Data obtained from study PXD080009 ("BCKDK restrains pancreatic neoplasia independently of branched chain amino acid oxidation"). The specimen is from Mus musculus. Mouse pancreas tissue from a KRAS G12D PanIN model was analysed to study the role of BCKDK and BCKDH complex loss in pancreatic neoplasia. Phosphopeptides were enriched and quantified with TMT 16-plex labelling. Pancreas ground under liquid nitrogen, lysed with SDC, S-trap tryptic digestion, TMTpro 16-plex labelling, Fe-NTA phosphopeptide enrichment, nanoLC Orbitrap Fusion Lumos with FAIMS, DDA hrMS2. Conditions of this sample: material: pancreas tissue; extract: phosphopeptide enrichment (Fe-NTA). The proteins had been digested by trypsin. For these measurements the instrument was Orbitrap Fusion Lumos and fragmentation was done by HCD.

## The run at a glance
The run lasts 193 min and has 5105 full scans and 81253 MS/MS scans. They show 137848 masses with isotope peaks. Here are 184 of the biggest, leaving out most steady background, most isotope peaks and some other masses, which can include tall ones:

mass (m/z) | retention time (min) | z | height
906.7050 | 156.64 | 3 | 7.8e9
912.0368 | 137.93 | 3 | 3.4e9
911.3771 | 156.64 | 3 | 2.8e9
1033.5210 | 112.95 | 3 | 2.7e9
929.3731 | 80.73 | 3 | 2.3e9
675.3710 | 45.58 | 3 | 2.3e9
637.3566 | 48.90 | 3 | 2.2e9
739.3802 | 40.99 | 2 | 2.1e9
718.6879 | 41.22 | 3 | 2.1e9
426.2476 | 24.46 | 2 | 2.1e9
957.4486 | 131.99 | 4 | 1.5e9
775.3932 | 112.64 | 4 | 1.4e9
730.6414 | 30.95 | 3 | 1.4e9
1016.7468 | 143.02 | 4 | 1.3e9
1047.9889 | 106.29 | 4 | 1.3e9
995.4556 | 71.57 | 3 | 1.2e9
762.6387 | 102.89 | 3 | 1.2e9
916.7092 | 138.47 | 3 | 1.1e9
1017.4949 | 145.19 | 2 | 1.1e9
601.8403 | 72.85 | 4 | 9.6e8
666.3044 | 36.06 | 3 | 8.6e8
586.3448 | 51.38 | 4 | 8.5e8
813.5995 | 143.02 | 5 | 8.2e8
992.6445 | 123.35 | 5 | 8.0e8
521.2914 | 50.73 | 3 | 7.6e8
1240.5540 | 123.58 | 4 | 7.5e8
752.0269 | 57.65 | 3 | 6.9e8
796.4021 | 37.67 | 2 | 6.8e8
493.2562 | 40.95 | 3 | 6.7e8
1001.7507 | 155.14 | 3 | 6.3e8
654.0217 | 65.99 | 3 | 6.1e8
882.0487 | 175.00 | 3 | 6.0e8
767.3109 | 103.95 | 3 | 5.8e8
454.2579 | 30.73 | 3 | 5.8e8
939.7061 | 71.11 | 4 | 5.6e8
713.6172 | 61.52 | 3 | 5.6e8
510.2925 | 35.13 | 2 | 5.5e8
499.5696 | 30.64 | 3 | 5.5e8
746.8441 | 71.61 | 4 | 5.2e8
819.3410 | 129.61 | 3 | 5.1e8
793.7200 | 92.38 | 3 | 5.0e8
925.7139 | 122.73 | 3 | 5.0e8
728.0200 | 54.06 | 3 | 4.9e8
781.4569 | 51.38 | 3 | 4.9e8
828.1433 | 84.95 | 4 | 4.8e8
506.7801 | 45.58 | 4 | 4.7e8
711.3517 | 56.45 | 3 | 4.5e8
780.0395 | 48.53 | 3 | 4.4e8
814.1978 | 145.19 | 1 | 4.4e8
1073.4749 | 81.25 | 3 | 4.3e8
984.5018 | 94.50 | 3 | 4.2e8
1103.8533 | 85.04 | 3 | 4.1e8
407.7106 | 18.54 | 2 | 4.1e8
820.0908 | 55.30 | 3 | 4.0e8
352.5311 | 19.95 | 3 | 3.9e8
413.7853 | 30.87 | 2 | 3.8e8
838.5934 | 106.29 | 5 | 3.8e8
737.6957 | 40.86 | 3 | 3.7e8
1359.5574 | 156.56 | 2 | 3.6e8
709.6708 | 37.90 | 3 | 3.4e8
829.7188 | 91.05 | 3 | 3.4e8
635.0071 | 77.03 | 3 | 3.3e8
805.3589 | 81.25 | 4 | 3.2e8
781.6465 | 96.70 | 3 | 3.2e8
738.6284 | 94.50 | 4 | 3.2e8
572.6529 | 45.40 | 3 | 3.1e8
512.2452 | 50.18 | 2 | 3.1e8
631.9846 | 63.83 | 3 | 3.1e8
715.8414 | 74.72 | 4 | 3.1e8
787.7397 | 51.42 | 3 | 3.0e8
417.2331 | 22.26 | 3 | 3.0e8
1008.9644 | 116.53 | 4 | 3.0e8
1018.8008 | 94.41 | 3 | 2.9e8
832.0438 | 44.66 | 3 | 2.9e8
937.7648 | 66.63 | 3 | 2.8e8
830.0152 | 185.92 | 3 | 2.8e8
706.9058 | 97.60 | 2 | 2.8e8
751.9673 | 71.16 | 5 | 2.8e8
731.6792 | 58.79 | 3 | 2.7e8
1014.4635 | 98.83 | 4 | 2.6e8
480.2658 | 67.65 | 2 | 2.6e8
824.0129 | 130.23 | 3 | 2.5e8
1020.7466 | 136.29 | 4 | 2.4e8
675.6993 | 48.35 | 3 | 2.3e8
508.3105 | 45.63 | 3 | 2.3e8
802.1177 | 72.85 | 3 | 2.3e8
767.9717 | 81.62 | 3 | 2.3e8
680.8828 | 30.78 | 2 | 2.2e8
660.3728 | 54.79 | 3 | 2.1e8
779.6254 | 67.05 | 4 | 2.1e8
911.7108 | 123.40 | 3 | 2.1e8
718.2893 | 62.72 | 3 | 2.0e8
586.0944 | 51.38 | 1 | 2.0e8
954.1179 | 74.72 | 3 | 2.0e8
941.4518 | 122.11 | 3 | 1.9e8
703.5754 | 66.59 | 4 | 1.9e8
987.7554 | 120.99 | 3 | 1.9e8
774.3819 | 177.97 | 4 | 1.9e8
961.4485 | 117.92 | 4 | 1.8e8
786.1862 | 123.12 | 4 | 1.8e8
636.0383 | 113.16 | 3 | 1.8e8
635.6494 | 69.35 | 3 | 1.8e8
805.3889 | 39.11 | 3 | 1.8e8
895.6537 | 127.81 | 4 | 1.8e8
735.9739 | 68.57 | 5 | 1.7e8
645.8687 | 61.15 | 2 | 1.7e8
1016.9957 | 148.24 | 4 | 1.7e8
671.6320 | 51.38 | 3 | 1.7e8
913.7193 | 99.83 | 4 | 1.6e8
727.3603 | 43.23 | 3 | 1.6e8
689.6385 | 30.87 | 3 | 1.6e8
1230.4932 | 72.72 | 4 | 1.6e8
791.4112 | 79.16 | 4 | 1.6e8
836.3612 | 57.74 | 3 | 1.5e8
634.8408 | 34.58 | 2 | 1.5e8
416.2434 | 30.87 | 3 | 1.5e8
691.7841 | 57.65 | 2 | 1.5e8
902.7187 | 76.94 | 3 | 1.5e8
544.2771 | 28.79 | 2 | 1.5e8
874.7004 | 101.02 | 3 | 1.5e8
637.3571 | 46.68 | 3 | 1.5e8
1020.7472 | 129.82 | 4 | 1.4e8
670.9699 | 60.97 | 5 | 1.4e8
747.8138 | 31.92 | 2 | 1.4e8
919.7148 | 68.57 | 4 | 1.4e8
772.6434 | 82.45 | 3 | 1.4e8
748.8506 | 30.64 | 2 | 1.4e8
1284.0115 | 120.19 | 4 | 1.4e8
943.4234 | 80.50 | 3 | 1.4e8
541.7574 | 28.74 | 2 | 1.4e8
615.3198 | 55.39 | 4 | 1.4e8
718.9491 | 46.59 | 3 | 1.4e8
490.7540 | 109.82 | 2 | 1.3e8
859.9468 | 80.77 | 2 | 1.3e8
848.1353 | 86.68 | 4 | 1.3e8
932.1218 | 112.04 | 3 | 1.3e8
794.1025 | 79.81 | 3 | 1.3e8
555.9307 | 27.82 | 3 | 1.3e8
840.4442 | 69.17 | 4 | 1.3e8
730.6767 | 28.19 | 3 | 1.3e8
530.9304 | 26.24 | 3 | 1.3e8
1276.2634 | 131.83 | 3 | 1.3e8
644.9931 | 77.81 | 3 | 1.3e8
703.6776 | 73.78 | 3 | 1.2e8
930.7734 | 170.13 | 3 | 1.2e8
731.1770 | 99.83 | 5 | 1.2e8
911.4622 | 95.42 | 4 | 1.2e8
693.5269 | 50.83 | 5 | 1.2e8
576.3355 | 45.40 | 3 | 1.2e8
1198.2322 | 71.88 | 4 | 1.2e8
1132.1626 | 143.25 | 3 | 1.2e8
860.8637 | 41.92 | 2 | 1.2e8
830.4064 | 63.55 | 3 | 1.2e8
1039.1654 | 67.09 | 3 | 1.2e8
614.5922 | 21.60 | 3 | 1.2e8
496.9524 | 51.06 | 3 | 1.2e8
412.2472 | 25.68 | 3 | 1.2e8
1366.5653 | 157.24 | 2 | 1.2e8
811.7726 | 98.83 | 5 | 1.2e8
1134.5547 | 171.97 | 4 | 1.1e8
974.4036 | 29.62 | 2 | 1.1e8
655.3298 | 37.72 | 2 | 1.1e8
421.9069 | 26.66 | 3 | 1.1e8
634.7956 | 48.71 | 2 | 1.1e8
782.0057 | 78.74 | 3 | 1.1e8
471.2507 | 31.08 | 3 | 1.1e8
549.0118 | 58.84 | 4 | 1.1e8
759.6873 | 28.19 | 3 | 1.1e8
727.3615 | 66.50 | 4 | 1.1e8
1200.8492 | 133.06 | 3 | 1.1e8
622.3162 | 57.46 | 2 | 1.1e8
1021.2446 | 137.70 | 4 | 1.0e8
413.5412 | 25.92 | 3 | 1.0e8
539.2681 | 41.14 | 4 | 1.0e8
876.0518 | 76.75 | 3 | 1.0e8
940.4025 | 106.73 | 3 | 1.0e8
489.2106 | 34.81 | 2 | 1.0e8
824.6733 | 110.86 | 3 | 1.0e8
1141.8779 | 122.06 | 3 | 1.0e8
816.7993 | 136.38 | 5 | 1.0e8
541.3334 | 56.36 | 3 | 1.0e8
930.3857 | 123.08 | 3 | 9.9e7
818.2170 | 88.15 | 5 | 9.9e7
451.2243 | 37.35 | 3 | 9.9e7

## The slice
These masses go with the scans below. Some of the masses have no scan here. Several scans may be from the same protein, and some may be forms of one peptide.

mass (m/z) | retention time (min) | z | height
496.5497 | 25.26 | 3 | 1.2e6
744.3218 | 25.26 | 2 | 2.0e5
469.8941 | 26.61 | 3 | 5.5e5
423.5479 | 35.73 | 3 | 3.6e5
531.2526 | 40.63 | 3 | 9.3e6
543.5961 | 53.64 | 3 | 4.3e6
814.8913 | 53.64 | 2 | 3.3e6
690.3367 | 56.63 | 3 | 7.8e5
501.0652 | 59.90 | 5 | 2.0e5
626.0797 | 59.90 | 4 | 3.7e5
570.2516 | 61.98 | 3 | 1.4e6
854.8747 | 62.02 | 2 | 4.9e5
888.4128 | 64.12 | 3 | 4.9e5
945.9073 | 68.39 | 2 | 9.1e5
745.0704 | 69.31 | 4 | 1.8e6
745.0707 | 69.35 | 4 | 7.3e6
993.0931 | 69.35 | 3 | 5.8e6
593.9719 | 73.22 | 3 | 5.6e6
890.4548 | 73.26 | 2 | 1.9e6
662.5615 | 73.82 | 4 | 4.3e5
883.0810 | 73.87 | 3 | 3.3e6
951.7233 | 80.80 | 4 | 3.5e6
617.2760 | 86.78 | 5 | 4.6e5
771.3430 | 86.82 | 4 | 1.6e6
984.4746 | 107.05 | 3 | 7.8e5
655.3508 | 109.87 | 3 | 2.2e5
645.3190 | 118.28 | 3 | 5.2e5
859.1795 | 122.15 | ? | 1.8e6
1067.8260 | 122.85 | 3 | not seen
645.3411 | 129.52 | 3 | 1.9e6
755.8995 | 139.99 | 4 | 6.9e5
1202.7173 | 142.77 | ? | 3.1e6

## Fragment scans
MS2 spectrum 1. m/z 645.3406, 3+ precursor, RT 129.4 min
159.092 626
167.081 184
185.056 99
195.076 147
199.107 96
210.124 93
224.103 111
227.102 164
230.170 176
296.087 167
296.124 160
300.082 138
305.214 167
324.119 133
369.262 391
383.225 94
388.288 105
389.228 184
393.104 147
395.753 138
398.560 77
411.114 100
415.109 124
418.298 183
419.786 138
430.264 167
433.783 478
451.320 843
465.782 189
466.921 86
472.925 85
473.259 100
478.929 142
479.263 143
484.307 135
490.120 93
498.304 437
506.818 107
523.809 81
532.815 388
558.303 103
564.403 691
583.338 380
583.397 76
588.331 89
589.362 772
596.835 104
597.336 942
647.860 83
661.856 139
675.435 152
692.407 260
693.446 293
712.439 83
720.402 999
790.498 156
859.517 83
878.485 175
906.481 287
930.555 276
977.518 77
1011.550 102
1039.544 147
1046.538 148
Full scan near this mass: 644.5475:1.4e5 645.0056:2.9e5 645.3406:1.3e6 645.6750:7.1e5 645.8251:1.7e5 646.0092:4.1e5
Leading candidate: [TMTpro]-IGNMWAS[Phospho]PELK[TMTpro]
Estimated confidence: almost certain
From: Protein transport protein Sec16A (Sec16a, E9QAT4)
Assigned peaks: 720.402 (b4); 451.320 (y1); 589.362 (b3); 564.403 (y2); 159.092 (imm(W)); 693.446 (y3); 906.481 (b5); 930.555 (y6-H3PO4); 692.407 (a4); 465.782 (y6-H3PO4++); 418.298 (b1); 878.485 (a5); 430.264 (y5-H3PO4++); 305.214 (cleaved tag); 227.102 (internal PE); 790.498 (y4); 675.435 (y3-H2O); 1046.538 (b7-H3PO4); 395.753 (y4++); 199.107 (internal PE-CO); 859.517 (y5-H3PO4); 977.518 (b6)

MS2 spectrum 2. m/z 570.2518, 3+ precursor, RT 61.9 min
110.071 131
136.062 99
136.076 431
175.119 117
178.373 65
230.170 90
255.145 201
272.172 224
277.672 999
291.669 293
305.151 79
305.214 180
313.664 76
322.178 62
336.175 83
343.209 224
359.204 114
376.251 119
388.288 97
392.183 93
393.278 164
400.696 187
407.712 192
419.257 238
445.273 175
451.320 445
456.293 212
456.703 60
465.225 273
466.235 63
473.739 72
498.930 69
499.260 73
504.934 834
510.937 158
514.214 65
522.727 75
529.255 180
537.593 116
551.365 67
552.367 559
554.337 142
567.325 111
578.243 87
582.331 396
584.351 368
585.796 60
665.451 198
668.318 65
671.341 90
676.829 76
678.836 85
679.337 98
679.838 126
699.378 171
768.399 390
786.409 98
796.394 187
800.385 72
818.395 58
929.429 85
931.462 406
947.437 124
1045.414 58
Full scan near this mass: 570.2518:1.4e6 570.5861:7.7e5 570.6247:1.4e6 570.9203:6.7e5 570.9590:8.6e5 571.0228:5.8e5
Leading candidate: [TMTpro]-AS[Phospho]HYS[Phospho]DQLAPR
Estimated confidence: almost certain
From: Protein transport protein Sec16A (Sec16a, E9QAT4)
Assigned peaks: 136.076 (imm(Y)); 931.462 (y8-H3PO4); 582.331 (b3-H3PO4); 768.399 (y7-H3PO4); 584.351 (y5); 291.669 (b3-H3PO4++); 272.172 (y2); 343.209 (y3); 456.293 (y4); 255.145 (y2-NH3); 305.214 (cleaved tag); 445.273 (b2-H3PO4); 699.378 (y6); 110.071 (imm(H)); 376.251 (b1); 175.119 (y1); 537.593 (precursor-H3PO4+++); 567.325 (y5-NH3); 578.243 (b7-H3PO4++); 514.214 (b6-H3PO4++); 466.235 (y8-H3PO4++); 456.703 (b5-H3PO4++)

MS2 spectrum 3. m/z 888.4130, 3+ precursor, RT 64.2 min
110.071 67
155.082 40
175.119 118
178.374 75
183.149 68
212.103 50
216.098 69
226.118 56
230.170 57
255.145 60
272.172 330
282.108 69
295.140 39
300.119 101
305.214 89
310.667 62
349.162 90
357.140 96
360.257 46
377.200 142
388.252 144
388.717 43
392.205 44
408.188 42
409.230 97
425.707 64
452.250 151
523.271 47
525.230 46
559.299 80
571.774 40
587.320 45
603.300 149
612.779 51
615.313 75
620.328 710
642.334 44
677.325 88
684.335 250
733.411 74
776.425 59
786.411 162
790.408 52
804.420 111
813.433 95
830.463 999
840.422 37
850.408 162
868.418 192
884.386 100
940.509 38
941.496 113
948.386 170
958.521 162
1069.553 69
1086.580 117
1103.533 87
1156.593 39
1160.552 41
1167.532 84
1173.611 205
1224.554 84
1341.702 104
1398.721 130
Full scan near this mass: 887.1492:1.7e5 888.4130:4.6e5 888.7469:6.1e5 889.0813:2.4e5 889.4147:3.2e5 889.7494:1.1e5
Leading candidate: [TMTpro]-M[Oxidation]YS[Phospho]PSPSDGPASQQPLPNHPR
Estimated confidence: highly likely
From: Protein transport protein Sec16A (Sec16a, E9QAT4)
Assigned peaks: 830.463 (y7); 620.328 (y5); 272.172 (y2); 684.335 (b3-H3PO4); 1173.611 (y10); 868.418 (b5-H3PO4); 948.386 (b5-H2O); 958.521 (y8); 452.250 (b1); 603.300 (y5-NH3); 1398.721 (y13); 175.119 (y1); 1086.580 (y9); 941.496 (y8-NH3); 1341.702 (y12); 300.119 (internal PSD); 409.230 (y3); 357.140 (internal PSDG); 813.433 (y7-NH3); 349.162 (internal PNH); 305.214 (cleaved tag); 1224.554 (b9-H3PO4); 1167.532 (b8-H3PO4); 559.299 (internal PLPNH); 615.313 (b2); 733.411 (y6); 282.108 (internal PSD-H2O); 1069.553 (y9-NH3); 216.098 (internal SQ); 110.071 (imm(H)); 310.667 (y5++); 255.145 (y2-NH3); 226.118 (internal QP); 212.103 (internal PN); 523.271 (y4); 525.230 (internal PSDGPA); 392.205 (y3-NH3); 155.082 (internal GP); 1156.593 (y10-NH3); 840.422 (y16-H2O++)

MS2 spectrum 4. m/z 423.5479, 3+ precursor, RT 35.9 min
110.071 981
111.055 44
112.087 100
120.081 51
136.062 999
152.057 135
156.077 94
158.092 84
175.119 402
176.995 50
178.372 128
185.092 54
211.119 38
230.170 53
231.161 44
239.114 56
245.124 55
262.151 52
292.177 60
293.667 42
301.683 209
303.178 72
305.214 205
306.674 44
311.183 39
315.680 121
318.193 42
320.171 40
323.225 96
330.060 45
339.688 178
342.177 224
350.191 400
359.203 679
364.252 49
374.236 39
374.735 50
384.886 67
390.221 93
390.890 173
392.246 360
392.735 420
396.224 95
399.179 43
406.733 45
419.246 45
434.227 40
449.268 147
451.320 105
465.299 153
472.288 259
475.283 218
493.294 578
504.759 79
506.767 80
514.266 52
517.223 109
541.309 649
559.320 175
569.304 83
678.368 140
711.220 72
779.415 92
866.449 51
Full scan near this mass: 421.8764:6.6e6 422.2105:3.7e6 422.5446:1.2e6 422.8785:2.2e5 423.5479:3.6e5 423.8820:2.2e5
Leading candidate: [TMTpro]-STHS[Phospho]LPSR
Estimated confidence: almost certain
From: Protein transport protein Sec16A (Sec16a, E9QAT4)
Assigned peaks: 110.071 (imm(H)); 359.203 (y3); 541.309 (y5-H3PO4); 493.294 (b2); 175.119 (y1); 350.191 (b4-H3PO4++); 392.246 (b1); 472.288 (y4); 342.177 (y3-NH3); 475.283 (b2-H2O); 305.214 (cleaved tag); 339.688 (y6-H3PO4++); 390.890 (precursor-H3PO4+++); 465.299 (a2); 678.368 (y6-H3PO4); 315.680 (b3++); 112.087 (imm(R-NH3)); 779.415 (y7-H3PO4); 158.092 (y1-NH3); 239.114 (internal TH); 245.124 (y2-NH3); 185.092 (internal PS); 262.151 (y2); 364.252 (a1); 406.733 (b5-H3PO4++); 306.674 (b3-H2O++); 399.179 (b4++); 211.119 (internal TH-CO)

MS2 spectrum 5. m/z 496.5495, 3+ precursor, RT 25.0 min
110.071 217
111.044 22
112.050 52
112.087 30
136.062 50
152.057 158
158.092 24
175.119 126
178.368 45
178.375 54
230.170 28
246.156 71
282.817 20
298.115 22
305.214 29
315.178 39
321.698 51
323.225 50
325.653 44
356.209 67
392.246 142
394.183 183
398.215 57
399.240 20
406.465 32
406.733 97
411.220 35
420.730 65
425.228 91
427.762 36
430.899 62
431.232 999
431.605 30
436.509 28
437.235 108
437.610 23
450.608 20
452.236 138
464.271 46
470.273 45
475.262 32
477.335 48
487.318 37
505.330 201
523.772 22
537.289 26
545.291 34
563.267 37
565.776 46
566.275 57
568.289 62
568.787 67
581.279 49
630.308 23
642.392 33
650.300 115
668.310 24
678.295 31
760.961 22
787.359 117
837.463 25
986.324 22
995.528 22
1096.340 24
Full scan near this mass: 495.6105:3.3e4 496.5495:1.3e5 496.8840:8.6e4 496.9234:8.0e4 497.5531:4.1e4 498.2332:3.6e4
Leading candidate: [TMTpro]-SIHS[Phospho]EHS[Phospho]AR
Estimated confidence: almost certain
From: Protein transport protein Sec16A (Sec16a, E9QAT4)
Assigned peaks: 110.071 (imm(H)); 505.330 (b2); 392.246 (b1); 452.236 (y4-H3PO4); 175.119 (y1); 246.156 (y2); 356.209 (b4-H3PO4++); 420.730 (b5-H3PO4++); 321.698 (b3++); 581.279 (y5-H3PO4); 477.335 (a2); 315.178 (y3-H3PO4); 487.318 (b2-H2O); 642.392 (b3); 112.087 (imm(R-NH3)); 305.214 (cleaved tag); 158.092 (y1-NH3)

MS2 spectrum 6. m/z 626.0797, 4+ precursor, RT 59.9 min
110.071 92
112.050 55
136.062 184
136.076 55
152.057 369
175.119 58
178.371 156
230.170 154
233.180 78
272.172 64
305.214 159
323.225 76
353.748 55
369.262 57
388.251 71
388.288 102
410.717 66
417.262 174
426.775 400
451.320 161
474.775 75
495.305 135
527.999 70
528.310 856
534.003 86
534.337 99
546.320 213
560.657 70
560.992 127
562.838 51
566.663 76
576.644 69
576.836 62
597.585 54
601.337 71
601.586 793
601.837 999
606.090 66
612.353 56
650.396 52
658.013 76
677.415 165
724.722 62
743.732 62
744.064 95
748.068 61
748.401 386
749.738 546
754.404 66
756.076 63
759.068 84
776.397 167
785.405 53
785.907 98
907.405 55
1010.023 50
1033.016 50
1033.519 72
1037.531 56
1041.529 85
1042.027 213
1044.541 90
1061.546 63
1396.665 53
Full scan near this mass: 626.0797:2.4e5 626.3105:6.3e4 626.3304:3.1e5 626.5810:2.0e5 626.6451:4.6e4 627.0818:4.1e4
Leading candidate: [TMTpro]-K[TMTpro]DHYAYS[Phospho]DRPEK[TMTpro]
Estimated confidence: highly likely
From: Protein transport protein Sec16A (Sec16a, E9QAT4)
Assigned peaks: 601.837 (precursor-H3PO4++++ isotope); 601.586 (precursor-H3PO4++++); 426.775 (b2++); 417.262 (y4++); 776.397 (y10-H3PO4++); 677.415 (y3); 451.320 (y1); 305.214 (cleaved tag); 495.305 (b3++); 785.907 (b8-H3PO4++); 110.071 (imm(H)); 474.775 (y5++); 576.836 (b4++); 369.262 (b1++); 612.353 (b5++); 136.076 (imm(Y))

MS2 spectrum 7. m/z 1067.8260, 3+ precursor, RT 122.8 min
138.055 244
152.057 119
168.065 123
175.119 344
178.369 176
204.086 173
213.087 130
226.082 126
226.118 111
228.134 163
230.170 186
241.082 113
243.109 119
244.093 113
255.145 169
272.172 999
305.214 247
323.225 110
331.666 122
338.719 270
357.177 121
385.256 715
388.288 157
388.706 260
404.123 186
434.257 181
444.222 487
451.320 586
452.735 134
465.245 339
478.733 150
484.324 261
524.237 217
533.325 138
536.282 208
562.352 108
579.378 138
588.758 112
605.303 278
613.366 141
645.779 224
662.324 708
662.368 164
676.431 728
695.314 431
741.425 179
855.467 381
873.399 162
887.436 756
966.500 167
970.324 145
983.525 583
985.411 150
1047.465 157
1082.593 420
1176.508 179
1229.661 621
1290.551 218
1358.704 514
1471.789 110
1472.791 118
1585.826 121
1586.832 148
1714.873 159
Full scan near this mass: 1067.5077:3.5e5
Leading candidate: [TMTpro]-C[Carbamidomethyl]AS[Phospho]GPQC[Carbamidomethyl]ENVENLEFVQNQEVLPR
Estimated confidence: almost certain
From: Protein transport protein Sec16A (Sec16a, E9QAT4)
Assigned peaks: 272.172 (y2); 887.436 (b6-H3PO4); 385.256 (y3); 662.324 (b4-H3PO4); 1229.661 (y10); 983.525 (y8); 1358.704 (y11); 1082.593 (y9); 855.467 (y7); 175.119 (y1); 465.245 (b1); 605.303 (b3-H3PO4); 484.324 (y4); 305.214 (cleaved tag); 1290.551 (b9-H3PO4); 536.282 (b2); 404.123 (internal C[Carbamidomethyl]EN); 1176.508 (b8-H3PO4); 741.425 (y6); 255.145 (y2-NH3); 966.500 (y8-NH3); 228.134 (internal NL); 1714.873 (y14); 1047.465 (b7-H3PO4); 985.411 (b6); 1586.832 (y13 isotope); 613.366 (y5); 226.082 (internal EN-H2O); 1585.826 (y13); 357.177 (internal ENL); 243.109 (internal QN); 1472.791 (y12 isotope); 244.093 (internal EN); 226.118 (internal PQ); 1471.789 (y12)

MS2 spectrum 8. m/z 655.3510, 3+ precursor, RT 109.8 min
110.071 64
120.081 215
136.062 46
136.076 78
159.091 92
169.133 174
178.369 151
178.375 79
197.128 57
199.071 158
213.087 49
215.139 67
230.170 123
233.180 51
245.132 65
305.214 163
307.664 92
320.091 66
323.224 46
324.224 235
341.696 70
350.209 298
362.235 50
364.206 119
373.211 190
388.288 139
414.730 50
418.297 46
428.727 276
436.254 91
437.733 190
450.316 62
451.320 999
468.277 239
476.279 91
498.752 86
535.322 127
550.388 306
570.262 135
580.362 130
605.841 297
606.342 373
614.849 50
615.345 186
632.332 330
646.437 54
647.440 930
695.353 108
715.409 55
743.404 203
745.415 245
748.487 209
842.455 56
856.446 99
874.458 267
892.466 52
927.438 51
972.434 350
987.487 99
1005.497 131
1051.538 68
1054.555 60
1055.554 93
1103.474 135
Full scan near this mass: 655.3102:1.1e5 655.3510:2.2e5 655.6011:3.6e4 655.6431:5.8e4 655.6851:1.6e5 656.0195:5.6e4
Leading candidate: [TMTpro]-GNSS[Phospho]LEMLTPVK[TMTpro]
Estimated confidence: about even
Runners-up: [TMTpro]-GNS[Phospho]SLEMLTPVK[TMTpro] (about even)
From: Nuclear protein MDM1 (Mdm1, Q9D067)
Assigned peaks (top candidate): 451.320 (y1); 647.440 (y3); 972.434 (b6); 632.332 (b4-H3PO4); 550.388 (y2); 874.458 (b6-H3PO4); 745.415 (b5-H3PO4); 324.224 (y3++); 748.487 (y4); 169.133 (internal PV-CO); 305.214 (cleaved tag); 1103.474 (b7); 1005.497 (b7-H3PO4); 476.279 (b2); 215.139 (internal LT); 245.132 (internal ML); 197.128 (internal PV); 362.235 (b1)

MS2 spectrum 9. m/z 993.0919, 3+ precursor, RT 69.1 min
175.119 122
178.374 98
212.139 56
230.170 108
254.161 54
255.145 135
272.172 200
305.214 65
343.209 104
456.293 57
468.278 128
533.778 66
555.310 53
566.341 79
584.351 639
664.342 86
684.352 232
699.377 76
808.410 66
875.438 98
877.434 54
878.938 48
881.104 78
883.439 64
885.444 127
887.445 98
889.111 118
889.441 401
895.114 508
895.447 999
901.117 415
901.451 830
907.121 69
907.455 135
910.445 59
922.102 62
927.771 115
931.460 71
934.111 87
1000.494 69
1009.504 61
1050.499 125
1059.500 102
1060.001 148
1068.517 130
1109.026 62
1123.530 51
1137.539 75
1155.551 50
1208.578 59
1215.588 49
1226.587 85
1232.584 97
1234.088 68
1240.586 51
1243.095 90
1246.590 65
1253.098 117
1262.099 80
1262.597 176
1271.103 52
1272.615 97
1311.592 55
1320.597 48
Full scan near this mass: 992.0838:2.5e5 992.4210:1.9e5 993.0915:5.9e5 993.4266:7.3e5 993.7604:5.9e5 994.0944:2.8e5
Relative to scan 2, the neutral mass is about 1268.52 Da heavier. Recurring here: that scan's y1, y2, y3, y4, y5 and y6.
Leading candidate: [TMTpro]-YSEPERPS[Phospho]S[Phospho]RASHYS[Phospho]DQLAPR
Estimated confidence: highly likely
Runners-up: [TMTpro]-YSEPERPSS[Phospho]RAS[Phospho]HYS[Phospho]DQLAPR (less likely); [TMTpro]-YSEPERPS[Phospho]SRAS[Phospho]HYS[Phospho]DQLAPR (less likely)
From: Protein transport protein Sec16A (Sec16a, E9QAT4)
Assigned peaks (top candidate): 584.351 (y5); 684.352 (b3); 272.172 (y2); 255.145 (y2-NH3); 1068.517 (y9-H3PO4); 468.278 (b1); 175.119 (y1); 343.209 (y3); 1226.587 (y11-H3PO4); 699.377 (y6); 931.460 (y8-H3PO4); 533.778 (b6++); 305.214 (cleaved tag); 910.445 (b5); 456.293 (y4); 254.161 (y2-H2O); 555.310 (b2); 1155.551 (y10-H3PO4)

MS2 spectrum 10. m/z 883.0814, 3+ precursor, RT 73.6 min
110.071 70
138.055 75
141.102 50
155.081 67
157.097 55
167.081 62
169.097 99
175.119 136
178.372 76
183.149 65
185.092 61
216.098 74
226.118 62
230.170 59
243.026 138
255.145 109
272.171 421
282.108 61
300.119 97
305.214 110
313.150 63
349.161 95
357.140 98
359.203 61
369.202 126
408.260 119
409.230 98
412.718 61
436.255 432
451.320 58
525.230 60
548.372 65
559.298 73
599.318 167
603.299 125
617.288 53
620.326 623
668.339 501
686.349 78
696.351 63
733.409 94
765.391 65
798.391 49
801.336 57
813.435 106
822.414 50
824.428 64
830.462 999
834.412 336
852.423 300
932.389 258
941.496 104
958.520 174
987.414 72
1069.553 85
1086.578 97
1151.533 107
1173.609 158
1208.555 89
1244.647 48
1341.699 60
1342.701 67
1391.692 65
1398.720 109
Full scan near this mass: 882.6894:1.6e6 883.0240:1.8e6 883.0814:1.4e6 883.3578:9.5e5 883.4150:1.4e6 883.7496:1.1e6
Relative to scan 3, the neutral mass is about 15.99 Da lighter. Recurring here: scan 3's y5, y6, y7, y8, y9, y10, y12 and y13. Shifted by that mass: scan 3's b1 to 436.255, b2 to 599.318.
Leading candidate: [TMTpro]-MYS[Phospho]PSPSDGPASQQPLPNHPR
Estimated confidence: more likely than not
Runners-up: [TMTpro]-MYSPS[Phospho]PSDGPASQQPLPNHPR (less likely)
From: Protein transport protein Sec16A (Sec16a, E9QAT4)
Assigned peaks (top candidate): 830.462 (y7); 620.326 (y5); 668.339 (b3-H3PO4); 436.255 (b1); 272.171 (y2); 852.423 (b5-H3PO4); 932.389 (b5-H2O); 958.520 (y8); 599.318 (b2); 1173.609 (y10); 175.119 (y1); 603.299 (y5-NH3); 408.260 (a1); 305.214 (cleaved tag); 255.145 (y2-NH3); 1398.720 (y13); 1151.533 (b8-H3PO4); 813.435 (y7-NH3); 941.496 (y8-NH3); 169.097 (internal PA); 357.140 (internal PSDG); 409.230 (y3); 1086.578 (y9); 300.119 (internal PSD); 349.161 (internal PNH); 733.409 (y6); 1208.555 (b9-H3PO4); 1069.553 (y9-NH3); 216.098 (internal SQ); 559.298 (internal PLPNH); 110.071 (imm(H)); 155.081 (internal GP); 1342.701 (y12 isotope); 765.391 (b4-H3PO4); 313.150 (internal GPAS); 167.081 (internal PS-H2O); 226.118 (internal QP); 282.108 (internal PSD-H2O); 185.092 (internal PS); 525.230 (internal PSDGPA); 1341.699 (y12); 157.097 (internal PS-CO); 141.102 (internal PA-CO); 1244.647 (y11)

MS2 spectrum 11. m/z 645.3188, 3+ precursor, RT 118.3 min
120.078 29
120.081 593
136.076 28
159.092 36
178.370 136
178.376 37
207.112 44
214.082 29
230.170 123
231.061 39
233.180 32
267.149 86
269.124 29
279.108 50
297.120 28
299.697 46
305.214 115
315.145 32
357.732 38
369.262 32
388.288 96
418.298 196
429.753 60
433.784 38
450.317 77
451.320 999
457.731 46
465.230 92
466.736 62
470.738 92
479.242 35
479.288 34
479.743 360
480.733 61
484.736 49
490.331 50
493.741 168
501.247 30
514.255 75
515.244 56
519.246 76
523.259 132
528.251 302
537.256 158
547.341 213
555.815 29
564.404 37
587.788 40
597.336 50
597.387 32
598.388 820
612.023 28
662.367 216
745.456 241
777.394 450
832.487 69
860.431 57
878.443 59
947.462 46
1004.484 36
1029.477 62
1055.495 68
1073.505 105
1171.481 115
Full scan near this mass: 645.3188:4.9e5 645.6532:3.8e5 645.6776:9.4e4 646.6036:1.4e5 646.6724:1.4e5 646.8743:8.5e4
Leading candidate: [TMTpro]-LEDDTS[Phospho]GSFFK[TMTpro]
Estimated confidence: highly likely
From: Protein transport protein Sec16A (Sec16a, E9QAT4)
Assigned peaks: 451.320 (y1); 598.388 (y2); 120.081 (imm(F)); 777.394 (b4); 745.456 (y3); 662.367 (b3); 547.341 (b2); 418.298 (b1); 1171.481 (b8-H2O); 305.214 (cleaved tag); 832.487 (y4); 878.443 (b5); 860.431 (b5-H2O); 947.462 (b6-H3PO4); 299.697 (y2++); 231.061 (internal DD); 1004.484 (b7-H3PO4)

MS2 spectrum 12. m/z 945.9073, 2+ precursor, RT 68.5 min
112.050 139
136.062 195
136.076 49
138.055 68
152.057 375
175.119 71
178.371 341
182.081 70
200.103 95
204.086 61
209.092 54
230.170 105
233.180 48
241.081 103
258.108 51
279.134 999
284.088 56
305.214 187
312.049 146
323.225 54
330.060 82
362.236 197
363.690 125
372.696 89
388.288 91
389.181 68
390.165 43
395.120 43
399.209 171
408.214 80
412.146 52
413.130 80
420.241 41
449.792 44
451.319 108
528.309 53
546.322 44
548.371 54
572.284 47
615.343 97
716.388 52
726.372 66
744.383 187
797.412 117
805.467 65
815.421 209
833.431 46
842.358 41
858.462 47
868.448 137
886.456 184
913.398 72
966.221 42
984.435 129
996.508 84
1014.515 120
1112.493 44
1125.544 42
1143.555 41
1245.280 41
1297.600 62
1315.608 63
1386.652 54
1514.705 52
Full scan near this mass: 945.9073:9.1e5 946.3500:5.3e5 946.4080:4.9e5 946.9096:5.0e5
Leading candidate: [TMTpro]-GPSS[Phospho]EAAQEGDAQPY
Estimated confidence: highly likely
Runners-up: [TMTpro]-GPS[Phospho]SEAAQEGDAQPY (less likely)
From: Protein transport protein Sec16A (Sec16a, E9QAT4)
Assigned peaks (top candidate): 279.134 (y2); 815.421 (b6-H3PO4); 362.236 (b1); 305.214 (cleaved tag); 744.383 (b5-H3PO4); 886.456 (b7-H3PO4); 984.435 (b7); 1014.515 (b8-H3PO4); 615.343 (b4-H3PO4); 913.398 (b6); 182.081 (y1); 389.181 (y3-H2O); 1315.608 (b11-H3PO4); 1386.652 (b12-H3PO4); 528.309 (b3-H2O); 1514.705 (b13-H3PO4); 136.076 (imm(Y)); 546.322 (b3); 1112.493 (b8); 390.165 (y3-NH3); 1143.555 (b9-H3PO4); 842.358 (b5)

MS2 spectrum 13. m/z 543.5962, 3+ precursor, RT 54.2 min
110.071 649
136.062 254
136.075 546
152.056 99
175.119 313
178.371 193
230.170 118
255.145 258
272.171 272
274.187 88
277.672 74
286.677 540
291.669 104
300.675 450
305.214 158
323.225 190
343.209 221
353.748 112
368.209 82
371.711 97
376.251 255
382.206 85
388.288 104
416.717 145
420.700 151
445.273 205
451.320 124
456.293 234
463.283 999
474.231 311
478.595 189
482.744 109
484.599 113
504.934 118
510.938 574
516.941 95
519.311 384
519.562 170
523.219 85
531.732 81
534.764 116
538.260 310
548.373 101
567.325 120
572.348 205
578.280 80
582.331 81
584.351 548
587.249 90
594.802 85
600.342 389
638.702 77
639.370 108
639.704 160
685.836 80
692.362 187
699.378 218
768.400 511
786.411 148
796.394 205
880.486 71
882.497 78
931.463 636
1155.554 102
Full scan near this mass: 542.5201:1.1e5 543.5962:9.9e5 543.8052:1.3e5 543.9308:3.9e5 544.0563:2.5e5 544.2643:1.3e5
Relative to scan 2, this peptide measures about 79.97 Da lighter. Recurring here: scan 2's b1, y1, y2, y3, y4, y5 and y6.
Leading candidate: [TMTpro]-ASHYS[Phospho]DQLAPR
Estimated confidence: almost certain
From: Protein transport protein Sec16A (Sec16a, E9QAT4)
Assigned peaks: 463.283 (b2); 110.071 (imm(H)); 931.463 (y8-H3PO4); 510.938 (precursor-H3PO4+++); 584.351 (y5); 136.075 (imm(Y)); 768.400 (y7-H3PO4); 300.675 (b3++); 600.342 (b3); 175.119 (y1); 474.231 (b6-H3PO4++); 538.260 (b7-H3PO4++); 272.171 (y2); 255.145 (y2-NH3); 376.251 (b1); 456.293 (y4); 343.209 (y3); 699.378 (y6); 445.273 (b2-H2O); 572.348 (a3); 305.214 (cleaved tag); 416.717 (b5-H3PO4++); 567.325 (y5-NH3); 534.764 (y9-H3PO4++); 291.669 (b3-H2O++); 1155.554 (y10-H3PO4); 587.249 (b7++); 594.802 (b8-H3PO4++); 382.206 (b4++); 523.219 (b6++); 582.331 (b3-H2O); 578.280 (y10-H3PO4++)

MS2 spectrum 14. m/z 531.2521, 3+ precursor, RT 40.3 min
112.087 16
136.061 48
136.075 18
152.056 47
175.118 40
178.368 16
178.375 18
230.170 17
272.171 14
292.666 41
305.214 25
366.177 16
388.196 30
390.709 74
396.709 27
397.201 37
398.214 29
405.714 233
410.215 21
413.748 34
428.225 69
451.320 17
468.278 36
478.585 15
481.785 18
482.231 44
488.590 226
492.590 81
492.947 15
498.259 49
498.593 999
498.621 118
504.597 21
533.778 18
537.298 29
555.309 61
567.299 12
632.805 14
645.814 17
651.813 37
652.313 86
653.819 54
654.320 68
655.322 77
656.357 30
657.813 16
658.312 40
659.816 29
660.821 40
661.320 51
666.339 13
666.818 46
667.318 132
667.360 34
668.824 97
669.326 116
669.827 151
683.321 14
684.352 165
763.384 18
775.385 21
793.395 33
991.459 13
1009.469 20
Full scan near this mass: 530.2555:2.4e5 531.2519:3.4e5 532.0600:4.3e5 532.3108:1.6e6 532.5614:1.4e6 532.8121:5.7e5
Leading candidate: [TMTpro]-YSEPERPSS[Phospho]R
Estimated confidence: about even
Runners-up: [TMTpro]-YSEPERPS[Phospho]SR (less likely)
From: Protein transport protein Sec16A (Sec16a, E9QAT4), if the peptide is right
Assigned peaks (top candidate): 498.593 (precursor-H3PO4+++); 405.714 (y7-H3PO4++); 684.352 (b3); 428.225 (y4-H3PO4); 555.309 (b2); 292.666 (y5-H3PO4++); 175.118 (y1); 468.278 (b1); 656.357 (a3); 537.298 (b2-H2O); 305.214 (cleaved tag); 136.075 (imm(Y)); 533.778 (b6++); 112.087 (imm(R-NH3)); 666.339 (b3-H2O)

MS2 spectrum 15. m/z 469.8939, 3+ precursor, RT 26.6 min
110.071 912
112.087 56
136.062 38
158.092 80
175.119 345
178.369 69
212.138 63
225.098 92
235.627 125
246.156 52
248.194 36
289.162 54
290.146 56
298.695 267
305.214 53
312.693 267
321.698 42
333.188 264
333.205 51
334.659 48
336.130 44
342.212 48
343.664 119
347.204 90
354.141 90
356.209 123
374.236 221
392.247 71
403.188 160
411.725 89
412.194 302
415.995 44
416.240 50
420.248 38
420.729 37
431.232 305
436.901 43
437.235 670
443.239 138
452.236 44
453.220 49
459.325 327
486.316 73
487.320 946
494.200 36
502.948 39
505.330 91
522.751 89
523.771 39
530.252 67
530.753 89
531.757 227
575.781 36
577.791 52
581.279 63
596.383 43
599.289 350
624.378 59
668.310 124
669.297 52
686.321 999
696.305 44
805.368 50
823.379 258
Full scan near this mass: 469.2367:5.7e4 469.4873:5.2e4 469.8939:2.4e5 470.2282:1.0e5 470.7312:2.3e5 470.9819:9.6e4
Leading candidate: [TMTpro]-S[Phospho]IHSEHSAR
Estimated confidence: almost certain
From: Protein transport protein Sec16A (Sec16a, E9QAT4)
Assigned peaks: 686.321 (y6); 487.320 (b2-H3PO4); 110.071 (imm(H)); 437.235 (precursor-H3PO4+++); 599.289 (y5); 175.119 (y1); 412.194 (y7++); 312.693 (b3-H3PO4++); 333.188 (y3); 823.379 (y7); 403.188 (y7-H2O++); 235.627 (y4++); 668.310 (y6-H2O); 356.209 (b4-H3PO4++); 343.664 (y6++); 225.098 (internal HS); 354.141 (internal HSE); 158.092 (y1-NH3); 581.279 (y5-H2O); 624.378 (b3-H3PO4); 112.087 (imm(R-NH3)); 305.214 (cleaved tag); 246.156 (y2); 669.297 (y6-NH3); 805.368 (y7-H2O); 453.220 (y4-NH3); 334.659 (y6-H2O++); 452.236 (y4-H2O); 336.130 (internal HSE-H2O); 420.729 (b5-H3PO4++)

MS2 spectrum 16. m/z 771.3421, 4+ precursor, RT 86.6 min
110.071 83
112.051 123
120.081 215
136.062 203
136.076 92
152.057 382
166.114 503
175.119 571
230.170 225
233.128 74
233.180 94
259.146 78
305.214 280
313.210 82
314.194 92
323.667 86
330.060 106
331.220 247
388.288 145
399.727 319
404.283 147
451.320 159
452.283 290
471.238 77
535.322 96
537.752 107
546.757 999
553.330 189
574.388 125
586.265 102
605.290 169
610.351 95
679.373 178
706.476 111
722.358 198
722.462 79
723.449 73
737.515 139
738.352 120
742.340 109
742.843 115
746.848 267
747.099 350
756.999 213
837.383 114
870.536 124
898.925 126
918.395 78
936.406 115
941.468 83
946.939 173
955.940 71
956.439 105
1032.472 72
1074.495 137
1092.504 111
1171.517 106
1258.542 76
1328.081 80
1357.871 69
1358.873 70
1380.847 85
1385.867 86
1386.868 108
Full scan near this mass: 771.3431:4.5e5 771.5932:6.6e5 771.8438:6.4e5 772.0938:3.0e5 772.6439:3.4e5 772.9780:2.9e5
Leading candidate: [TMTpro]-FTGS[Phospho]FDDDAEIHRDPYGEEADRR
Estimated confidence: almost certain
From: Protein transport protein Sec16A (Sec16a, E9QAT4)
Assigned peaks: 546.757 (y9++); 175.119 (y1); 166.114 (y2++); 747.099 (precursor-H3PO4++++ isotope); 452.283 (b1); 305.214 (cleaved tag); 746.848 (precursor-H3PO4++++); 331.220 (y2); 120.081 (imm(F)); 553.330 (b2); 679.373 (b4-H3PO4); 946.939 (b14-H3PO4++); 605.290 (y15+++); 1074.495 (y9-H2O); 898.925 (y15-NH3++); 742.843 (y12-NH3++ isotope); 1092.504 (y9); 742.340 (y12-NH3++); 537.752 (y9-H2O++); 1171.517 (b8-H3PO4); 956.439 (y16-NH3++); 535.322 (b2-H2O); 610.351 (b3); 136.076 (imm(Y)); 314.194 (y2-NH3); 323.667 (y5++); 110.071 (imm(H)); 941.468 (b6-H3PO4); 313.210 (y2-H2O); 259.146 (y4++); 955.940 (y16-H2O++)

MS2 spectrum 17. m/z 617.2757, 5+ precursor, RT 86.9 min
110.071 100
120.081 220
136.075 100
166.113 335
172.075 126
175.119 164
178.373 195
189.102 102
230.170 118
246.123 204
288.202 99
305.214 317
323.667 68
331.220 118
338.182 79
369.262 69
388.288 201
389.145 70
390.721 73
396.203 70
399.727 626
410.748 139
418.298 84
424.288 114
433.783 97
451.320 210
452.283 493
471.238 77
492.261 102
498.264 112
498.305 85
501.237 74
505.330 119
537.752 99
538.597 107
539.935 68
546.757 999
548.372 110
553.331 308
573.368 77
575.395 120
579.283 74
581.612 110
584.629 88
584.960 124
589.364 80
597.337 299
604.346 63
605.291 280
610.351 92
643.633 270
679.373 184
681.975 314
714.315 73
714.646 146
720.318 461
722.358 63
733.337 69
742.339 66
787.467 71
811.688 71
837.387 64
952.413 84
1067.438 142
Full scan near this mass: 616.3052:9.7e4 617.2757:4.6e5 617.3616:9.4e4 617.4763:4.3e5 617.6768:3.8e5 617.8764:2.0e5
The same neutral mass as scan 16, in a different charge state and at about the same time. Recurring here: that scan's b2, b3, y1, y2, y2++, y5++, y9++ and y15+++.
Leading candidate: [TMTpro]-FTGS[Phospho]FDDDAEIHRDPYGEEADRR
Estimated confidence: almost certain
From: Protein transport protein Sec16A (Sec16a, E9QAT4)
Assigned peaks: 546.757 (y9++); 452.283 (b1); 720.318 (y18+++); 166.113 (y2++); 305.214 (cleaved tag); 681.975 (y17+++); 553.331 (b2); 605.291 (y15+++); 643.633 (y16+++); 120.081 (imm(F)); 679.373 (b4-H3PO4); 175.119 (y1); 331.220 (y2); 424.288 (a1); 581.612 (y14+++); 538.597 (y13+++); 110.071 (imm(H)); 136.075 (imm(Y)); 537.752 (y9-H2O++); 610.351 (b3); 323.667 (y5++); 742.339 (y12-NH3++)

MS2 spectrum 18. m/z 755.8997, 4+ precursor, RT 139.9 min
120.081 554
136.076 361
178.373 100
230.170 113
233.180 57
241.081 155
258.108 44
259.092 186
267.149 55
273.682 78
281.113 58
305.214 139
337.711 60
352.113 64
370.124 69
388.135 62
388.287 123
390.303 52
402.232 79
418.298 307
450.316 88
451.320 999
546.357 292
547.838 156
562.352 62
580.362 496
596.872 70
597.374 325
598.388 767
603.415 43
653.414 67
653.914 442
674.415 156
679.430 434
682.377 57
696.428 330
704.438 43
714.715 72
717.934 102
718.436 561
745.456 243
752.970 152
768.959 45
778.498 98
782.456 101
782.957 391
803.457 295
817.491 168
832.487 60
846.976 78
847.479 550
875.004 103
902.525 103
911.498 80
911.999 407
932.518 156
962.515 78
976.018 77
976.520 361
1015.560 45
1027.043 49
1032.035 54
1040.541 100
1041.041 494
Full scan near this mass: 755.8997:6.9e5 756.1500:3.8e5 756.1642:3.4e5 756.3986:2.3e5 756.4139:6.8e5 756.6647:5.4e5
Relative to scan 11, this peptide measures about 1086.64 Da heavier. Shared peaks include that scan's b1, y1, y2, y3 and y4.
Leading candidate: [TMTpro]-IQQEVGK[TMTpro]LEDDTS[Phospho]GSFFK[TMTpro]
Estimated confidence: more likely than not
Runners-up: [TMTpro]-IQQEVGK[TMTpro]LEDDT[Phospho]SGSFFK[TMTpro] (less likely); [TMTpro]-IQQEVGK[TMTpro]LEDDTSGS[Phospho]FFK[TMTpro] (less likely)
From: Protein transport protein Sec16A (Sec16a, E9QAT4)
Assigned peaks (top candidate): 451.320 (y1); 598.388 (y2); 120.081 (imm(F)); 696.428 (b7++); 418.298 (b1); 803.457 (b4); 546.357 (b2); 745.456 (y3); 817.491 (b9++); 932.518 (b11++); 674.415 (b3); 752.970 (b8++); 305.214 (cleaved tag); 902.525 (b5); 875.004 (b10++); 832.487 (y4); 390.303 (a1); 603.415 (internal GK[TMTpro]L)

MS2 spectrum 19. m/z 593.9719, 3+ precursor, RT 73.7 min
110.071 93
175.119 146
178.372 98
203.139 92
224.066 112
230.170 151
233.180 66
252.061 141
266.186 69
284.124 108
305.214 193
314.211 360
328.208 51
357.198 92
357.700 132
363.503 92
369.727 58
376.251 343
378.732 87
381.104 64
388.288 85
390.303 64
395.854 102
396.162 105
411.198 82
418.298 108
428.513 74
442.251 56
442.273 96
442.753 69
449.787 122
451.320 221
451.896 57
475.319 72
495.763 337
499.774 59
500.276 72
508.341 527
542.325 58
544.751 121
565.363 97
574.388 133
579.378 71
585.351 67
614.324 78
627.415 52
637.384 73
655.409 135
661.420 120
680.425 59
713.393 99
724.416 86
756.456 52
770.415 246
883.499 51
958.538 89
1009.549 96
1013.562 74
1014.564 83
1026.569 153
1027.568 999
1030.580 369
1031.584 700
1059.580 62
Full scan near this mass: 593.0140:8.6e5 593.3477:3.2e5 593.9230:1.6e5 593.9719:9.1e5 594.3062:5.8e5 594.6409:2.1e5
Leading candidate: [TMTpro]-APS[Phospho]LTSDSEGK[TMTpro]
Estimated confidence: almost certain
From: Protein transport protein Sec16A (Sec16a, E9QAT4)
Assigned peaks: 508.341 (y2); 376.251 (b1); 451.320 (y1); 305.214 (cleaved tag); 655.409 (b4-H3PO4); 724.416 (y4); 637.384 (y3); 542.325 (b3-H3PO4); 756.456 (b5-H3PO4)
Probable second peptide in the scan: [TMTpro]-HVGDLGNVTAGK[TMTpro] (3+, m/z 592.68): 579.378 (y3); 680.425 (y4); 713.393 (b4); 883.499 (b6)

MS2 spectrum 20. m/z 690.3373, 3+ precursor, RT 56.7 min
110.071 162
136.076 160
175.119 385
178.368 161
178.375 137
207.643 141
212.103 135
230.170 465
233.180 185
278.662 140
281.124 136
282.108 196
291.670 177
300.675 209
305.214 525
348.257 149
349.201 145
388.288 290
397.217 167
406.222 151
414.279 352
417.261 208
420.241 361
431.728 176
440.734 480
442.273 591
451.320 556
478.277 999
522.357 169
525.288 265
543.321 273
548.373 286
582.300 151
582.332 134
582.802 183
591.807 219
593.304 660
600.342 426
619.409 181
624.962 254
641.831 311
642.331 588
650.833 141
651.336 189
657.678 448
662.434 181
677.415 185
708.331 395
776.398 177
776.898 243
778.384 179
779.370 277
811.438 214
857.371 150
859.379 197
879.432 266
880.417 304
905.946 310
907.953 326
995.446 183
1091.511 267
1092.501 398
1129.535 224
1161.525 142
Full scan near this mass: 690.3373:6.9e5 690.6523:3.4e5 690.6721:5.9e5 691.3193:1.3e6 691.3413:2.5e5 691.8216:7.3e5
Compared with scan 6, this peptide measures about 432.30 Da lighter. The peaks in common include scan 6's y1, y3 and y4++.
Leading candidate: [TMTpro]-DHY[Phospho]AYSDRPEK[TMTpro]
Estimated confidence: about even
Runners-up: [TMTpro]-DHYAY[Phospho]SDRPEK[TMTpro] (less likely); [TMTpro]-DHYAYS[Phospho]DRPEK[TMTpro] (less likely)
From: Protein transport protein Sec16A (Sec16a, E9QAT4)
Assigned peaks (top candidate): 451.320 (y1); 305.214 (cleaved tag); 657.678 (precursor-H3PO4+++); 420.241 (b1); 417.261 (y4++); 677.415 (y3); 110.071 (imm(H)); 136.076 (imm(Y))

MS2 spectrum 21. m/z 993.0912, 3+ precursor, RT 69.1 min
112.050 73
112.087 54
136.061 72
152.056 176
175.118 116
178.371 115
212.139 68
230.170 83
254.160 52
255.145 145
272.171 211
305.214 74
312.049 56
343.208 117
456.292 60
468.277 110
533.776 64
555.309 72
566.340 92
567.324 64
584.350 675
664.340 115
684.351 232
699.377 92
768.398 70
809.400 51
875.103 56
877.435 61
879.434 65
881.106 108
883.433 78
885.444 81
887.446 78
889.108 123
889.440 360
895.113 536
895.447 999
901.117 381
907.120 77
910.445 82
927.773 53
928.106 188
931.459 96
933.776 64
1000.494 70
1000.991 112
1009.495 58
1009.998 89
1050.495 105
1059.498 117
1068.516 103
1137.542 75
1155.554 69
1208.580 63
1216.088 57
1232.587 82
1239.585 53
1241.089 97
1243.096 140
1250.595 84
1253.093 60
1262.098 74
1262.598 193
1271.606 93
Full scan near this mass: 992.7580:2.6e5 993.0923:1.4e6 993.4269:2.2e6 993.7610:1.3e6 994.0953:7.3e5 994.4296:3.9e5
Same precursor as scan 9 and at about the same time. Recurring here: that scan's b5, b6++, y1, y2, y3, y4, y5 and y6.
Leading candidate: [TMTpro]-YSEPERPS[Phospho]S[Phospho]RASHYS[Phospho]DQLAPR
Estimated confidence: about even
Runners-up: [TMTpro]-YSEPERPSS[Phospho]RAS[Phospho]HYS[Phospho]DQLAPR (less likely); [TMTpro]-YSEPERPS[Phospho]SRAS[Phospho]HYS[Phospho]DQLAPR (less likely)
From: Protein transport protein Sec16A (Sec16a, E9QAT4)
Assigned peaks (top candidate): 584.350 (y5); 684.351 (b3); 272.171 (y2); 255.145 (y2-NH3); 343.208 (y3); 175.118 (y1); 468.277 (b1); 1068.516 (y9-H3PO4); 931.459 (y8-H3PO4); 699.377 (y6); 910.445 (b5); 305.214 (cleaved tag); 555.309 (b2); 768.398 (y7-H3PO4); 1155.554 (y10-H3PO4); 533.776 (b6++); 567.324 (y5-NH3); 456.292 (y4); 112.087 (imm(R-NH3)); 254.160 (y2-H2O)

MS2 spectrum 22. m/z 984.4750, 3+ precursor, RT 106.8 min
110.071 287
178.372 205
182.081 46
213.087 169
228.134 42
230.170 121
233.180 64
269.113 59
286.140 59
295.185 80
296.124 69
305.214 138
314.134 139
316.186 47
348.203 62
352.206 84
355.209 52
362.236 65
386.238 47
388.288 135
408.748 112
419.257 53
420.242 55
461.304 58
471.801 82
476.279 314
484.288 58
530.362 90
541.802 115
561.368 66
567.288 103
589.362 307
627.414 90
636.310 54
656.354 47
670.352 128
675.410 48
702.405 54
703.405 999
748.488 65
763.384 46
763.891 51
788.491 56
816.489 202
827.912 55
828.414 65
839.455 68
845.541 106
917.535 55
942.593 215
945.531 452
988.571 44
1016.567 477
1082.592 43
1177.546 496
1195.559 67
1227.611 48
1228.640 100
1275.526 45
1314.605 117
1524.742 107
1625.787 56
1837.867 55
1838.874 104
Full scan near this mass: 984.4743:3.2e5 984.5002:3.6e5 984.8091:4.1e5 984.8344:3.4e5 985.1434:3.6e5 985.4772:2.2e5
Leading candidate: [TMTpro]-GGGLNLEAPDTPLHPTRPDSVSS[Phospho]SY
Estimated confidence: less likely
Runners-up: [TMTpro]-GGGLNLEAPDTPLHPTRPDSVS[Phospho]SSY (less likely); [TMTpro]-GGGLNLEAPDTPLHPTRPDS[Phospho]VSSSY (less likely); [TMTpro]-GGGLNLEAPDTPLHPT[Phospho]RPDSVSSSY (less likely)
From: Protein transport protein Sec16A (Sec16a, E9QAT4)
Assigned peaks (top candidate): 703.405 (b5); 1177.546 (y11-H3PO4); 1016.567 (b8); 945.531 (b7); 476.279 (b3); 589.362 (b4); 110.071 (imm(H)); 816.489 (b6); 213.087 (internal PD); 314.134 (internal PDT); 305.214 (cleaved tag); 1314.605 (y12-H3PO4); 1524.742 (y14-H3PO4); 1838.874 (y17-H3PO4 isotope); 567.288 (internal PTRPD); 1228.640 (b10); 296.124 (internal PDT-H2O); 561.368 (a4); 362.236 (b1); 348.203 (internal PLH); 269.113 (y2); 1625.787 (y15-H3PO4); 788.491 (a6); 917.535 (a7); 1837.867 (y17-H3PO4); 702.405 (internal PLHPTR); 419.257 (b2); 355.209 (internal PTR); 675.410 (a5); 182.081 (y1); 1275.526 (y11); 988.571 (a8); 228.134 (internal LN)

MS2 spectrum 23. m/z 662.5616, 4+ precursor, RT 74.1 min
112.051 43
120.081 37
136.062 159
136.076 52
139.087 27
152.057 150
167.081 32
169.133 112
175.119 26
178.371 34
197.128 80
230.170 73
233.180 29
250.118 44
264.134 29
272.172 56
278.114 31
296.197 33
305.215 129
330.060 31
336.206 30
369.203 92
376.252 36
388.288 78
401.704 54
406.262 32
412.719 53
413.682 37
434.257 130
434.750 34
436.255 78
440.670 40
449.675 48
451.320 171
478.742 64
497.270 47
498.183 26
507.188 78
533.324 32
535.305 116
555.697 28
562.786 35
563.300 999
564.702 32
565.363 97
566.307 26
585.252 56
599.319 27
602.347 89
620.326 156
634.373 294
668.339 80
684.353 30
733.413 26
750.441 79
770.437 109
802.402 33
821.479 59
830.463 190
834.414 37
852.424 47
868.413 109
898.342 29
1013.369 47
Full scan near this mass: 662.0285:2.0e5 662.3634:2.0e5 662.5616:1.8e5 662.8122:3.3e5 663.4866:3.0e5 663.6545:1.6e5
Compared with scan 3, the neutral mass is about 16.00 Da lighter. The peaks in common include scan 3's y1, y2, y5, y6 and y7. Moved by the same mass: scan 3's b1 to 436.255, b2 to 599.319.
Leading candidate: [TMTpro]-MYS[Phospho]PSPSDGPASQQPLPNHPR
Estimated confidence: more likely than not
Runners-up: [TMTpro]-MYSPS[Phospho]PSDGPASQQPLPNHPR (less likely); [TMTpro]-MYSPSPSDGPAS[Phospho]QQPLPNHPR (less likely)
From: Protein transport protein Sec16A (Sec16a, E9QAT4)
Assigned peaks (top candidate): 830.463 (y7); 620.326 (y5); 305.215 (cleaved tag); 668.339 (b3-H3PO4); 436.255 (b1); 272.172 (y2); 136.076 (imm(Y)); 852.424 (b5-H3PO4); 599.319 (b2); 175.119 (y1); 733.413 (y6)

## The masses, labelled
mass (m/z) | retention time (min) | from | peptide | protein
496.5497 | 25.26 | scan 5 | [TMTpro]-SIHS[Phospho]EHS[Phospho]AR | Sec16a
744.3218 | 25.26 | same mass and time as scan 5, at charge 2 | [TMTpro]-SIHS[Phospho]EHS[Phospho]AR | Sec16a
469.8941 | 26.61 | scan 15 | [TMTpro]-S[Phospho]IHSEHSAR | Sec16a
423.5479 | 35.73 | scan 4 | [TMTpro]-STHS[Phospho]LPSR | Sec16a
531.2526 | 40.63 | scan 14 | [TMTpro]-YSEPERPSS[Phospho]R (only a guess) | Sec16a, if the peptide is right
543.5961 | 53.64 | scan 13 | [TMTpro]-ASHYS[Phospho]DQLAPR | Sec16a
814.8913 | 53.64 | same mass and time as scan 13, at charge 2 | [TMTpro]-ASHYS[Phospho]DQLAPR | Sec16a
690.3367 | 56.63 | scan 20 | [TMTpro]-DHY[Phospho]AYSDRPEK[TMTpro] (site uncertain) | Sec16a
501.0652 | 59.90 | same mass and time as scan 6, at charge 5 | [TMTpro]-K[TMTpro]DHYAYS[Phospho]DRPEK[TMTpro] | Sec16a
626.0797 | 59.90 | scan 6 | [TMTpro]-K[TMTpro]DHYAYS[Phospho]DRPEK[TMTpro] | Sec16a
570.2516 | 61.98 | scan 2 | [TMTpro]-AS[Phospho]HYS[Phospho]DQLAPR | Sec16a
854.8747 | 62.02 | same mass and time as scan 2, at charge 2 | [TMTpro]-AS[Phospho]HYS[Phospho]DQLAPR | Sec16a
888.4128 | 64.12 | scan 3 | [TMTpro]-M[Oxidation]YS[Phospho]PSPSDGPASQQPLPNHPR | Sec16a
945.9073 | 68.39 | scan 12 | [TMTpro]-GPSS[Phospho]EAAQEGDAQPY (site uncertain) | Sec16a
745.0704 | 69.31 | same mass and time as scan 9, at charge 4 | [TMTpro]-YSEPERPS[Phospho]S[Phospho]RASHYS[Phospho]DQLAPR (site uncertain) | Sec16a
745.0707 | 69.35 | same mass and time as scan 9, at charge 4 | [TMTpro]-YSEPERPS[Phospho]S[Phospho]RASHYS[Phospho]DQLAPR (site uncertain) | Sec16a
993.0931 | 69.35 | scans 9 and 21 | [TMTpro]-YSEPERPS[Phospho]S[Phospho]RASHYS[Phospho]DQLAPR (site uncertain) | Sec16a
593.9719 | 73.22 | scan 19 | [TMTpro]-APS[Phospho]LTSDSEGK[TMTpro] | Sec16a
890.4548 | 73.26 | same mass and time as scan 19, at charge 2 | [TMTpro]-APS[Phospho]LTSDSEGK[TMTpro] | Sec16a
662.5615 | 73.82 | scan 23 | [TMTpro]-MYS[Phospho]PSPSDGPASQQPLPNHPR (site uncertain) | Sec16a
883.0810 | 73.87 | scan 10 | [TMTpro]-MYS[Phospho]PSPSDGPASQQPLPNHPR (site uncertain) | Sec16a
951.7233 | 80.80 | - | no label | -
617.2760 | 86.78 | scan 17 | [TMTpro]-FTGS[Phospho]FDDDAEIHRDPYGEEADRR | Sec16a
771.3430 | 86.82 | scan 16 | [TMTpro]-FTGS[Phospho]FDDDAEIHRDPYGEEADRR | Sec16a
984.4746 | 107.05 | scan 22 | [TMTpro]-GGGLNLEAPDTPLHPTRPDSVSS[Phospho]SY (site uncertain) | Sec16a
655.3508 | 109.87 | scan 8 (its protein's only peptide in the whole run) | [TMTpro]-GNSS[Phospho]LEMLTPVK[TMTpro] (site uncertain) | Mdm1 (rests on one peptide)
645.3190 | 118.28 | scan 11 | [TMTpro]-LEDDTS[Phospho]GSFFK[TMTpro] | Sec16a
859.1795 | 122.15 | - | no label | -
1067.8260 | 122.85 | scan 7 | [TMTpro]-C[Carbamidomethyl]AS[Phospho]GPQC[Carbamidomethyl]ENVENLEFVQNQEVLPR | Sec16a
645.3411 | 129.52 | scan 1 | [TMTpro]-IGNMWAS[Phospho]PELK[TMTpro] | Sec16a
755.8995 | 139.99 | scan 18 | [TMTpro]-IQQEVGK[TMTpro]LEDDTS[Phospho]GSFFK[TMTpro] (site uncertain) | Sec16a
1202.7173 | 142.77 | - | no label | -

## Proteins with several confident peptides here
- Scans 1, 2, 3, 4, 5, 6, 7, 9, 10, 11, 12, 13, 15, 16, 17, 18, 19, 20, 21, 22 and 23: 15 peptides of Protein transport protein Sec16A (Sec16a, E9QAT4). These scans cover residues 305-315, 419-433, 465-488, 523-547, 569-586, 1026-1046, 1231-1251, 1317-1328, 1339-1370, 1374-1381 and 2099-2109 of its 2357 residues. Scan 14 may belong here too.